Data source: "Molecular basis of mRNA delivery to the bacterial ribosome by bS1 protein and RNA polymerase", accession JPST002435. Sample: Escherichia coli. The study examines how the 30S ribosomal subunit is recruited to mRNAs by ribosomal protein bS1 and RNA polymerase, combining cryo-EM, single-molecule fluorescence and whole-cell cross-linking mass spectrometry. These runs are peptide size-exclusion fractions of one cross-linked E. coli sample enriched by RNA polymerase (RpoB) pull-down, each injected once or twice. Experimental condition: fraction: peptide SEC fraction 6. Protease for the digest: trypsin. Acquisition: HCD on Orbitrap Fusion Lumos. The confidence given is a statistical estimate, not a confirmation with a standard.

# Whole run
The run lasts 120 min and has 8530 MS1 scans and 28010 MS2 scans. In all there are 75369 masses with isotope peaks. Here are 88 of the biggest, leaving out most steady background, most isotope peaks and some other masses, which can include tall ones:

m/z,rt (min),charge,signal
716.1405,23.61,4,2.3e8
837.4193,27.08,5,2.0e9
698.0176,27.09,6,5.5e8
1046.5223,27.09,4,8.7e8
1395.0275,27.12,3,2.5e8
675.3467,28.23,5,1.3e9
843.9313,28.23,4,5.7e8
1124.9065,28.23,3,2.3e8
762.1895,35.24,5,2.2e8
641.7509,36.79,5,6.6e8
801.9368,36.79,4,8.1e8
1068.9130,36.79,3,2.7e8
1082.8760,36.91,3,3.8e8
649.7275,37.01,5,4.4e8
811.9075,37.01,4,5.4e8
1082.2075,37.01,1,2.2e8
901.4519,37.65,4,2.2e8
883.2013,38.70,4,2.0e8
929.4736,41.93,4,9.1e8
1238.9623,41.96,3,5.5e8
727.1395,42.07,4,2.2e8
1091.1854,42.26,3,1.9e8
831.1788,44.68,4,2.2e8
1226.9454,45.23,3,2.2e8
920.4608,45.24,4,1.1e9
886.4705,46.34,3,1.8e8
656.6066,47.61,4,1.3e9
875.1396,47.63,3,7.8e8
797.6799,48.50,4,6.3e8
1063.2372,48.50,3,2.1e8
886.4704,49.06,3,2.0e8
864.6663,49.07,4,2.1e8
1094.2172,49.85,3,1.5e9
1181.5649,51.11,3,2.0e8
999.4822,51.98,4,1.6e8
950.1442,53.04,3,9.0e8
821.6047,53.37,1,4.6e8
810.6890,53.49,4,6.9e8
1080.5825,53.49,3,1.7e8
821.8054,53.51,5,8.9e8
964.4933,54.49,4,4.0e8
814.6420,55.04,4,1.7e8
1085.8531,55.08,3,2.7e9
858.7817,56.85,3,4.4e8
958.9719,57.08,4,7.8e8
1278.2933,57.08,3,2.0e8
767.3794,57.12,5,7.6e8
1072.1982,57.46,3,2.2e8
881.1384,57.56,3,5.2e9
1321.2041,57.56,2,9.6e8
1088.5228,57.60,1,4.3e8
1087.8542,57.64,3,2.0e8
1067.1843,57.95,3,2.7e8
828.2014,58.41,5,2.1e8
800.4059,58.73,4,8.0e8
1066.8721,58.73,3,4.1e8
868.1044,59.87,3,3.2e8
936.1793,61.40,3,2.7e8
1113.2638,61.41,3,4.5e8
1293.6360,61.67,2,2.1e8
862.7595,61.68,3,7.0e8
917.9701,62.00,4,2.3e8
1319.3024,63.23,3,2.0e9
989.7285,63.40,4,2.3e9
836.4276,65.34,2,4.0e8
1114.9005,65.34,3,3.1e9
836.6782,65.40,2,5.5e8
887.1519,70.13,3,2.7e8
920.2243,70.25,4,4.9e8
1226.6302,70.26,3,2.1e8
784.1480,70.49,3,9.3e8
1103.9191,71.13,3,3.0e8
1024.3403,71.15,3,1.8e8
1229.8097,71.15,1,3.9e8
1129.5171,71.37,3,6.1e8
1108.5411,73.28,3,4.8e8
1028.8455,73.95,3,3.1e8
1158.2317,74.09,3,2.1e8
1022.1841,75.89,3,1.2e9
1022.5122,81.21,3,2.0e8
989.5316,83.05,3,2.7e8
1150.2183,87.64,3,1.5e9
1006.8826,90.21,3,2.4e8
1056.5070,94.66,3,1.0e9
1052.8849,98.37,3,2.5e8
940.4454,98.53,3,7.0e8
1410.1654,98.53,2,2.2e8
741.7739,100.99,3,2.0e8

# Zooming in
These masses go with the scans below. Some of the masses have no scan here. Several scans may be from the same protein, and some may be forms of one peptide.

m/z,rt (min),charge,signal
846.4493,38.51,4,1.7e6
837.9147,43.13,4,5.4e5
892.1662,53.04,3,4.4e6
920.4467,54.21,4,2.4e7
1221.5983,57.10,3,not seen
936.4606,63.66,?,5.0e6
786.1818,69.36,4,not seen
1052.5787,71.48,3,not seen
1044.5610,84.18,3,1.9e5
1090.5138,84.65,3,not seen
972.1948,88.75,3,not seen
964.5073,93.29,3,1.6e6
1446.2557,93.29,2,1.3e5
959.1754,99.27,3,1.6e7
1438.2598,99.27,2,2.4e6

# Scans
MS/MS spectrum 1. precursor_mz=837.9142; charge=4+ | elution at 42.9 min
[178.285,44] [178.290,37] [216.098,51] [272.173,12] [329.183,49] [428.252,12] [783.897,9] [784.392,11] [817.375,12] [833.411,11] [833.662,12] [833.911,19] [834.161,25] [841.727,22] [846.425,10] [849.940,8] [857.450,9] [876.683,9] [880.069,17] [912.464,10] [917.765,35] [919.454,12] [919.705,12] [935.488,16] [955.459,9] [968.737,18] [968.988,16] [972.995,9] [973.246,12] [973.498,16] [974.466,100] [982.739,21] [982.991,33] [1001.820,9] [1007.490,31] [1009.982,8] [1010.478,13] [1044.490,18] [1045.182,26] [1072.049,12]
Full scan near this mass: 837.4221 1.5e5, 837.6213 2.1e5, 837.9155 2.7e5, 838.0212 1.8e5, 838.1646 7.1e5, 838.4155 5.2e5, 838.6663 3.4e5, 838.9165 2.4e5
Potential peptides:
1. TNLVGLLDGYFHHEADVEGGQHLNVNVMNR (fairly high)
Source protein: PFL-like enzyme TdcE (tdcE, P42632)
Labelled peaks:
[178.285,44] [none] [178.290,37] [none] [216.098,51] [b2] [272.173,12] [none] [329.183,49] [b3] [428.252,12] [b4] [783.897,9] [y14^2] [784.392,11] [y14^2 M+1] [817.375,12] [none] [833.411,11] [p-H2O^4] [833.662,12] [p-NH3^4] [833.911,19] [p-NH3^4 M+1] [834.161,25] [p-NH3^4 M+2] [841.727,22] [y22^3] [846.425,10] [y7] [849.940,8] [none] [857.450,9] [none] [876.683,9] [none] [880.069,17] [y23^3] [912.464,10] [none] [917.765,35] [y24^3] [919.454,12] [none] [919.705,12] [none] [935.488,16] [none] [955.459,9] [y25^3] [968.737,18] [none] [968.988,16] [none] [972.995,9] [none] [973.246,12] [none] [973.498,16] [none] [974.466,100] [y26^3] [982.739,21] [none] [982.991,33] [none] [1001.820,9] [none] [1007.490,31] [y27^3] [1009.982,8] [y18^2] [1010.478,13] [y18^2 M+1] [1044.490,18] [none] [1045.182,26] [y28^3] [1072.049,12] [none]

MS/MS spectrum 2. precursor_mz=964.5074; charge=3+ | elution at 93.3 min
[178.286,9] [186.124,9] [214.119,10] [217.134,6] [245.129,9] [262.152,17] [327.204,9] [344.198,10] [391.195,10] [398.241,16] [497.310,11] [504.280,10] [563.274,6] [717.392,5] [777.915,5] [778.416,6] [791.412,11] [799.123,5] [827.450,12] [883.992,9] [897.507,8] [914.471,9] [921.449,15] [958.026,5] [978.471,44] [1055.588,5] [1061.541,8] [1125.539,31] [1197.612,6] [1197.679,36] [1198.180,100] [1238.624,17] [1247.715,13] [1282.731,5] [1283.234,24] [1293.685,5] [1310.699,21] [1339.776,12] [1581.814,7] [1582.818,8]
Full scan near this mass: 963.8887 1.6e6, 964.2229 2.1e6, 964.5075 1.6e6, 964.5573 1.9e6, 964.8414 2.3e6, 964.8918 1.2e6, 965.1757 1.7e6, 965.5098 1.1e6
Potential peptides:
1. VVSIGDINVANDLPFVLFGGM[Oxidation]NVLESR (fairly high)
Source protein: 2-dehydro-3-deoxyphosphooctonate aldolase (kdsA, Q8XDE7)
Labelled peaks:
[178.286,9] [none] [186.124,9] [none] [214.119,10] [none] [217.134,6] [none] [245.129,9] [none] [262.152,17] [y2] [327.204,9] [none] [344.198,10] [internal PFV] [391.195,10] [y3] [398.241,16] [none] [497.310,11] [none] [504.280,10] [y4] [563.274,6] [y10^2] [717.392,5] [y6] [777.915,5] [none] [778.416,6] [none] [791.412,11] [y14^2] [799.123,5] [none] [827.450,12] [none] [883.992,9] [none] [897.507,8] [b9] [914.471,9] [y9-CH4SO] [921.449,15] [y8] [958.026,5] [none] [978.471,44] [y9] [1055.588,5] [none] [1061.541,8] [y10-CH4SO] [1125.539,31] [y10] [1197.612,6] [b12] [1197.679,36] [none] [1198.180,100] [none] [1238.624,17] [y11] [1247.715,13] [none] [1282.731,5] [none] [1283.234,24] [none] [1293.685,5] [none] [1310.699,21] [b13] [1339.776,12] [none] [1581.814,7] [y14] [1582.818,8] [y14 M+1]
Probably mixed in: NVIAVPDSLTSQLLAALKPLIDQGGLSR (3+), giving b2 214.119, b3 327.204, b4 398.241, b5 497.310, y10 1055.588

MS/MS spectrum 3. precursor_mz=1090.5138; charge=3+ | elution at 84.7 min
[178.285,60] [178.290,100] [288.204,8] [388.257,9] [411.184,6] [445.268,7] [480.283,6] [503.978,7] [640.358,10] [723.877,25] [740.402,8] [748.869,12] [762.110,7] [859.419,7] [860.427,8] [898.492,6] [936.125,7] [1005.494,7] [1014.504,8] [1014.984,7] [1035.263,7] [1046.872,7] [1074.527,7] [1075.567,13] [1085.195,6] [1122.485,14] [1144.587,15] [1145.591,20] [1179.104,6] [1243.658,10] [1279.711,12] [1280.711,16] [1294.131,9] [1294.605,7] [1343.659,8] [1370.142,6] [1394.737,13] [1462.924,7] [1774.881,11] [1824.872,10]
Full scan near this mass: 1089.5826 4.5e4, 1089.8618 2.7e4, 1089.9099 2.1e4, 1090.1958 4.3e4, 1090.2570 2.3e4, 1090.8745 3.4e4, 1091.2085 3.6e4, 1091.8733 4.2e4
Potential peptides: not identified

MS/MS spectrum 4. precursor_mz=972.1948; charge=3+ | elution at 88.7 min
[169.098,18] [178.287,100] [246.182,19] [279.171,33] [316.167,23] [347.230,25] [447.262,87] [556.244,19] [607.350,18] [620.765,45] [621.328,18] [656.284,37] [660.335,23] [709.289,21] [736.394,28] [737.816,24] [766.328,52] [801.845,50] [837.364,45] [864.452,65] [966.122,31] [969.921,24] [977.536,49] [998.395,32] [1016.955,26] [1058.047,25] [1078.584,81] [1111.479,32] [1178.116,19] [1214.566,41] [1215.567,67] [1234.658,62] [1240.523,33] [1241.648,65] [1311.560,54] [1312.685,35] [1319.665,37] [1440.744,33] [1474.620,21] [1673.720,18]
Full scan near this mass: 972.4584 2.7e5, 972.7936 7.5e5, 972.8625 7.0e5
Potential peptides:
1. IITDVHEPSQAQPVADVVDVIQLPAFL (low)
Source protein: 2-dehydro-3-deoxyphosphooctonate aldolase (kdsA, Q8XDE7), if the peptide is right
Labelled peaks:
[169.098,18] [none] [178.287,100] [none] [246.182,19] [none] [279.171,33] [y2] [316.167,23] [none] [347.230,25] [none] [447.262,87] [y4] [556.244,19] [none] [607.350,18] [none] [620.765,45] [none] [621.328,18] [none] [656.284,37] [none] [660.335,23] [b12^2] [709.289,21] [none] [736.394,28] [none] [737.816,24] [none] [766.328,52] [none] [801.845,50] [none] [837.364,45] [none] [864.452,65] [none] [966.122,31] [none] [969.921,24] [none] [977.536,49] [none] [998.395,32] [none] [1016.955,26] [none] [1058.047,25] [none] [1078.584,81] [none] [1111.479,32] [none] [1178.116,19] [b22^2] [1214.566,41] [none] [1215.567,67] [none] [1234.658,62] [b23^2] [1240.523,33] [none] [1241.648,65] [none] [1311.560,54] [none] [1312.685,35] [none] [1319.665,37] [b12] [1440.744,33] [none] [1474.620,21] [none] [1673.720,18] [none]

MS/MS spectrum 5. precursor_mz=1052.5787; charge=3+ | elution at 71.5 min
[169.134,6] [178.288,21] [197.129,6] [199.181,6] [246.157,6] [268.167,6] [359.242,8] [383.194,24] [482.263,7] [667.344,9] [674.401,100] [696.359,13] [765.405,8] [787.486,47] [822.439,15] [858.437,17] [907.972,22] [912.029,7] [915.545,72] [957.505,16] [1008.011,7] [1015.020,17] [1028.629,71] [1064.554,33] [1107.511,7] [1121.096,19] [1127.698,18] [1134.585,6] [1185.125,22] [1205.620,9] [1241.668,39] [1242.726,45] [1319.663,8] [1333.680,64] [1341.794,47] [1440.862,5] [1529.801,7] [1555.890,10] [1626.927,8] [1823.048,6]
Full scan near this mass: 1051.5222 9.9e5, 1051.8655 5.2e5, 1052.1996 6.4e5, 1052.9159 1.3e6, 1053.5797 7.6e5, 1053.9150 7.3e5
Potential peptides:
1. IITDVHE[Methyl]PSQAQPVADVVDVIQLPAFLAR (low)
2. IITD[Methyl]VHEPSQAQPVADVVDVIQLPAFLAR (very low)
Too few site-determining ions to place the modification firmly.
Source protein: 2-dehydro-3-deoxyphosphooctonate aldolase (kdsA, Q8XDE7)
Labelled peaks, taking the likeliest candidate:
[169.134,6] [internal PV-CO] [178.288,21] [none] [197.129,6] [internal PV] [199.181,6] [a2] [246.157,6] [y2] [268.167,6] [internal PVA] [359.242,8] [y3] [383.194,24] [internal PVAD] [482.263,7] [internal PVADV] [667.344,9] [b12^2] [674.401,100] [y6] [696.359,13] [none] [765.405,8] [b14^2] [787.486,47] [y7] [822.439,15] [b7] [858.437,17] [b16^2] [907.972,22] [b17^2] [912.029,7] [y17^2] [915.545,72] [y8] [957.505,16] [b18^2] [1008.011,7] [none] [1015.020,17] [b19^2] [1028.629,71] [y9] [1064.554,33] [b20^2] [1107.511,7] [none] [1121.096,19] [b21^2] [1127.698,18] [y10] [1134.585,6] [b10] [1185.125,22] [b22^2] [1205.620,9] [b11] [1241.668,39] [b23^2] [1242.726,45] [y11] [1319.663,8] [none] [1333.680,64] [b12] [1341.794,47] [y12] [1440.862,5] [y13] [1529.801,7] [b14] [1555.890,10] [y14] [1626.927,8] [y15] [1823.048,6] [y17]

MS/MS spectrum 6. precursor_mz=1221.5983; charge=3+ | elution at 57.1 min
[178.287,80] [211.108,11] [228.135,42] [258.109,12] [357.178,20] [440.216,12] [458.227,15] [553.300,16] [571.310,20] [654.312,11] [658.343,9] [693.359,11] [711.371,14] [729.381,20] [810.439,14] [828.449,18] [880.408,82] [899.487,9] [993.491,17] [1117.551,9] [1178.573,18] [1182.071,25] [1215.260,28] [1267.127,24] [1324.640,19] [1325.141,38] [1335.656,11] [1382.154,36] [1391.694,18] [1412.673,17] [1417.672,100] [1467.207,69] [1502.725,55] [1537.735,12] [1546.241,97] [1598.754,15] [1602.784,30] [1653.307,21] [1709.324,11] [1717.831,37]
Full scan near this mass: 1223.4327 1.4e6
Potential peptides:
1. VQETLSAVADDGIEQSGLHIWSFGQLPESYEQK via the M+1 peak (high)
Source protein: ATP-dependent RNA helicase HrpA (hrpA, P43329)
Labelled peaks:
[178.287,80] [none] [211.108,11] [b2-NH3] [228.135,42] [b2] [258.109,12] [internal QE] [357.178,20] [b3] [440.216,12] [b4-H2O] [458.227,15] [b4] [553.300,16] [b5-H2O] [571.310,20] [b5] [654.312,11] [y5] [658.343,9] [b6] [693.359,11] [none] [711.371,14] [b7-H2O] [729.381,20] [b7] [810.439,14] [b8-H2O] [828.449,18] [b8] [880.408,82] [y7] [899.487,9] [b9] [993.491,17] [y8] [1117.551,9] [y19^2] [1178.573,18] [y10] [1182.071,25] [y20^2] [1215.260,28] [p-H2O^3] [1267.127,24] [y22^2] [1324.640,19] [y23^2] [1325.141,38] [y23^2 M+1] [1335.656,11] [none] [1382.154,36] [y24^2] [1391.694,18] [b26^2] [1412.673,17] [y12] [1417.672,100] [y25^2] [1467.207,69] [y26^2] [1502.725,55] [y27^2] [1537.735,12] [y28-NH3^2] [1546.241,97] [y28^2] [1598.754,15] [y13] [1602.784,30] [y29^2] [1653.307,21] [y30^2] [1709.324,11] [y31-NH3^2] [1717.831,37] [y31^2]

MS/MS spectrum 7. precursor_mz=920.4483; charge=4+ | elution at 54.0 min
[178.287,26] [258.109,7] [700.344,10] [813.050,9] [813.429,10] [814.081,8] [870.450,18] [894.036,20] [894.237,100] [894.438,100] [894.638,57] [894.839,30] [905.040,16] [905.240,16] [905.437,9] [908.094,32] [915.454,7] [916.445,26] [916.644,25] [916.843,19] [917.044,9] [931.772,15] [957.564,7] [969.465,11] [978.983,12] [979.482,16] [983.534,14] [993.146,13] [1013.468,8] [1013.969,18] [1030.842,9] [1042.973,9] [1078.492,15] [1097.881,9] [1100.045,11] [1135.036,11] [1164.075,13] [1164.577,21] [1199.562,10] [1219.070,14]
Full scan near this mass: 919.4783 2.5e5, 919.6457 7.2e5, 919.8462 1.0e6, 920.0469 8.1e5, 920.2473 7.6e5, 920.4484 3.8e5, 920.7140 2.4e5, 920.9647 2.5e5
Potential peptides: no confident match

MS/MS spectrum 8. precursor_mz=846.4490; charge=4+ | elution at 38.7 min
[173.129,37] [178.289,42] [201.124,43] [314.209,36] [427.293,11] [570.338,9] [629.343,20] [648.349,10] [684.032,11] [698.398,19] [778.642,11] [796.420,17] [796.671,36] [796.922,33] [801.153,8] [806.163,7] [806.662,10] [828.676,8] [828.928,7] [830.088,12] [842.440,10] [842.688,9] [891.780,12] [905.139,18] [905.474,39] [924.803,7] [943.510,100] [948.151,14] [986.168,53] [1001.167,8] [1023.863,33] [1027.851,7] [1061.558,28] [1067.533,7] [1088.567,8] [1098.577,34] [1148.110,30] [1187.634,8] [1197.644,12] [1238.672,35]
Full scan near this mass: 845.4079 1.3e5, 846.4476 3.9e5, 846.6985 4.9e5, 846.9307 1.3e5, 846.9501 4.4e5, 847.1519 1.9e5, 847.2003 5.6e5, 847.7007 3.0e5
Potential peptides:
1. TVILNEGDFVVFYPGEVHKPLC[Carbamidomethyl]AVGAPAQVR (fairly high)
Source protein: Toxin-antitoxin biofilm protein TabA (tabA, P0AF96)
Labelled peaks:
[173.129,37] [a2] [178.289,42] [none] [201.124,43] [b2] [314.209,36] [b3] [427.293,11] [b4] [570.338,9] [y5] [629.343,20] [y18^3] [648.349,10] [internal PGEVHK] [684.032,11] [none] [698.398,19] [y7] [778.642,11] [none] [796.420,17] [y29^4] [796.671,36] [y29^4 M+1] [796.922,33] [y29^4 M+2] [801.153,8] [none] [806.163,7] [none] [806.662,10] [none] [828.676,8] [none] [828.928,7] [none] [830.088,12] [none] [842.440,10] [none] [842.688,9] [none] [891.780,12] [none] [905.139,18] [y25^3] [905.474,39] [y25^3 M+1] [924.803,7] [none] [943.510,100] [y18^2] [948.151,14] [y26^3] [986.168,53] [y27^3] [1001.167,8] [none] [1023.863,33] [y28^3] [1027.851,7] [none] [1061.558,28] [y29^3] [1067.533,7] [none] [1088.567,8] [b10] [1098.577,34] [y20^2] [1148.110,30] [y21^2] [1187.634,8] [b11] [1197.644,12] [y22^2] [1238.672,35] [y12]

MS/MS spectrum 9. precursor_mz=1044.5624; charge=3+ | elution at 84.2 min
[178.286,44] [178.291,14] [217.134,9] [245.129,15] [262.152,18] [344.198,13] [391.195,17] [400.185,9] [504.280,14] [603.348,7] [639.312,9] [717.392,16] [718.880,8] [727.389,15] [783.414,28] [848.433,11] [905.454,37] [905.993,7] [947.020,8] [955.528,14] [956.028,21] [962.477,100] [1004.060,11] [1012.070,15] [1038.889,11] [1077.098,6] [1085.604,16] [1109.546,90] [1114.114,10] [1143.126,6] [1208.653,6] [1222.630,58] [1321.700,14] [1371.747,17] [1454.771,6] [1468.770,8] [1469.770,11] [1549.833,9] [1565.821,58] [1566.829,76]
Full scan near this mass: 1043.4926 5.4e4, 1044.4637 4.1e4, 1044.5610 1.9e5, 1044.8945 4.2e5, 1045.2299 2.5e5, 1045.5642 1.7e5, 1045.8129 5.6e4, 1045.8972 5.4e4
Compared with scan 2, the neutral mass is about 240.16 Da heavier. Shared peaks include that scan's y2, y3, y4 and y6.
Potential peptides:
1. QKVVSIGDINVANDLPFVLFGGMNVLESR (high)
Source protein: 2-dehydro-3-deoxyphosphooctonate aldolase (kdsA, Q8XDE7)
Labelled peaks:
[178.286,44] [none] [178.291,14] [none] [217.134,9] [internal PF-CO] [245.129,15] [internal PF] [262.152,18] [y2] [344.198,13] [internal PFV] [391.195,17] [y3] [400.185,9] [internal GDIN] [504.280,14] [y4] [603.348,7] [y5] [639.312,9] [none] [717.392,16] [y6] [718.880,8] [b14-NH3^2] [727.389,15] [b14^2] [783.414,28] [y14^2] [848.433,11] [y7] [905.454,37] [y8] [905.993,7] [b17^2] [947.020,8] [b18-NH3^2] [955.528,14] [b18^2] [956.028,21] [b18^2 M+1] [962.477,100] [y9] [1004.060,11] [none] [1012.070,15] [b19^2] [1038.889,11] [p-NH3^3] [1077.098,6] [b20-NH3^2] [1085.604,16] [b20^2] [1109.546,90] [y10] [1114.114,10] [b21^2] [1143.126,6] [none] [1208.653,6] [none] [1222.630,58] [y11] [1321.700,14] [y12] [1371.747,17] [none] [1454.771,6] [none] [1468.770,8] [y13] [1469.770,11] [y13 M+1] [1549.833,9] [b15-NH3] [1565.821,58] [y14] [1566.829,76] [y14 M+1]

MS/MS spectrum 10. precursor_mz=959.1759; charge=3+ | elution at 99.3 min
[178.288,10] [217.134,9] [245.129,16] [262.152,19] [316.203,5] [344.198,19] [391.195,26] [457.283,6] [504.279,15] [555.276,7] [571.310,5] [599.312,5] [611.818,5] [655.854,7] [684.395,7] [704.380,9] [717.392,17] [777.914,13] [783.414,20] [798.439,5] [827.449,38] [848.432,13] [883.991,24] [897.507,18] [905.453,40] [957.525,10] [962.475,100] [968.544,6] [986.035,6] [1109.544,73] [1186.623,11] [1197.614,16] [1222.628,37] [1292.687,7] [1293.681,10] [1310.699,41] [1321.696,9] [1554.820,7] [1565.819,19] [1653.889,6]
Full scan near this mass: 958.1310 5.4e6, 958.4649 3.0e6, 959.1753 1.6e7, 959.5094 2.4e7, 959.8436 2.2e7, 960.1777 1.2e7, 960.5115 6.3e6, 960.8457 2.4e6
Relative to scan 2, this peptide measures about 15.99 Da lighter. The peaks in common include that scan's b9, b12, b13, y2, y3, y4 and y6. Shifted by that mass, divided by the ion's charge: that scan's y8 to 905.453, y9 to 962.475, y10 to 1109.544, y10^2 to 555.276, y11 to 1222.628.
Potential peptides:
1. VVSIGDINVANDLPFVLFGGMNVLESR (high)
Source protein: 2-dehydro-3-deoxyphosphooctonate aldolase (kdsA, Q8XDE7)
Labelled peaks:
[178.288,10] [none] [217.134,9] [internal PF-CO] [245.129,16] [internal PF] [262.152,19] [y2] [316.203,5] [none] [344.198,19] [internal PFV] [391.195,26] [y3] [457.283,6] [internal LPFV] [504.279,15] [y4] [555.276,7] [y10^2] [571.310,5] [b6] [599.312,5] [none] [611.818,5] [y11^2] [655.854,7] [none] [684.395,7] [b7] [704.380,9] [none] [717.392,17] [y6] [777.914,13] [none] [783.414,20] [y14^2] [798.439,5] [b8] [827.449,38] [none] [848.432,13] [y7] [883.991,24] [none] [897.507,18] [b9] [905.453,40] [y8] [957.525,10] [none] [962.475,100] [y9] [968.544,6] [b10] [986.035,6] [none] [1109.544,73] [y10] [1186.623,11] [none] [1197.614,16] [b12] [1222.628,37] [y11] [1292.687,7] [b13-H2O] [1293.681,10] [b13-NH3] [1310.699,41] [b13] [1321.696,9] [y12] [1554.820,7] [b15] [1565.819,19] [y14] [1653.889,6] [b16]

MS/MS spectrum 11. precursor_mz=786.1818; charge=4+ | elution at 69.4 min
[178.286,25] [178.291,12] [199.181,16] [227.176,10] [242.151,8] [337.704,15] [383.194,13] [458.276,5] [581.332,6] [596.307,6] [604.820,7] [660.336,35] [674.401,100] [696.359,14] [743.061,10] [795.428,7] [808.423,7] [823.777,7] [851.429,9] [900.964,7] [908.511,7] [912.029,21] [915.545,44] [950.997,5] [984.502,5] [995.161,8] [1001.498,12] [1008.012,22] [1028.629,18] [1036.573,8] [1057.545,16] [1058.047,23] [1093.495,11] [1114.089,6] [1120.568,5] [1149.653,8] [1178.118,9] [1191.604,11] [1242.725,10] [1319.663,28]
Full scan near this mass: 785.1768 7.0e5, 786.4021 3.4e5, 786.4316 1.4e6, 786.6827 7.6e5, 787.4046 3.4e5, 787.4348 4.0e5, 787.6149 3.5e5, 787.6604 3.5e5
Potential peptides:
1. IITDVHEPSQAQPVADVVDVIQLPAFLAR (fairly high)
Source protein: 2-dehydro-3-deoxyphosphooctonate aldolase (kdsA, Q8XDE7)
Labelled peaks:
[178.286,25] [none] [178.291,12] [none] [199.181,16] [a2] [227.176,10] [b2] [242.151,8] [internal IQ] [337.704,15] [y6^2] [383.194,13] [internal PVAD] [458.276,5] [y8^2] [581.332,6] [internal PVADVV] [596.307,6] [b11^2] [604.820,7] [none] [660.336,35] [b12^2] [674.401,100] [y6] [696.359,14] [none] [743.061,10] [none] [795.428,7] [none] [808.423,7] [b7] [823.777,7] [none] [851.429,9] [b16^2] [900.964,7] [b17^2] [908.511,7] [none] [912.029,21] [y17^2] [915.545,44] [y8] [950.997,5] [none] [984.502,5] [none] [995.161,8] [none] [1001.498,12] [none] [1008.012,22] [b19^2] [1028.629,18] [y9] [1036.573,8] [none] [1057.545,16] [b20^2] [1058.047,23] [b20^2 M+1] [1093.495,11] [none] [1114.089,6] [b21^2] [1120.568,5] [b10] [1149.653,8] [none] [1178.118,9] [b22^2] [1191.604,11] [b11] [1242.725,10] [y11] [1319.663,28] [b12]

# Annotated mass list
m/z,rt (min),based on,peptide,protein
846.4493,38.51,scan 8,TVILNEGDFVVFYPGEVHKPLC[Carbamidomethyl]AVGAPAQVR,tabA
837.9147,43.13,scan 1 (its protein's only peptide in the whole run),TNLVGLLDGYFHHEADVEGGQHLNVNVMNR,tdcE (rests on one peptide)
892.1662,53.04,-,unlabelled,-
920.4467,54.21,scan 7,unlabelled,-
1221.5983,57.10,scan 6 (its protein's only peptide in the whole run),VQETLSAVADDGIEQSGLHIWSFGQLPESYEQK via the M+1 peak,hrpA (rests on one peptide)
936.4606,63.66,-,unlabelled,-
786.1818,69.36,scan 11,IITDVHEPSQAQPVADVVDVIQLPAFLAR,kdsA
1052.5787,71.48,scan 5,IITDVHE[Methyl]PSQAQPVADVVDVIQLPAFLAR (site uncertain),kdsA
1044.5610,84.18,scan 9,QKVVSIGDINVANDLPFVLFGGMNVLESR,kdsA
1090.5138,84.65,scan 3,unlabelled,-
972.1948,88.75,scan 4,IITDVHEPSQAQPVADVVDVIQLPAFL (uncertain),"kdsA, if the peptide is right"
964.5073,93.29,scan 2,VVSIGDINVANDLPFVLFGGM[Oxidation]NVLESR,kdsA
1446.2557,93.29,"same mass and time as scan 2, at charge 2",VVSIGDINVANDLPFVLFGGM[Oxidation]NVLESR,kdsA
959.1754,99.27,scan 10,VVSIGDINVANDLPFVLFGGMNVLESR,kdsA
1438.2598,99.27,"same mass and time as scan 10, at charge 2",VVSIGDINVANDLPFVLFGGMNVLESR,kdsA

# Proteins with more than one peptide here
- Scans 2, 5, 9, 10 and 11: 3 peptides of 2-dehydro-3-deoxyphosphooctonate aldolase (kdsA, Q8XDE7). These scans cover residues 3-31 and 92-120 of its 284 residues. Scan 4 may belong here too.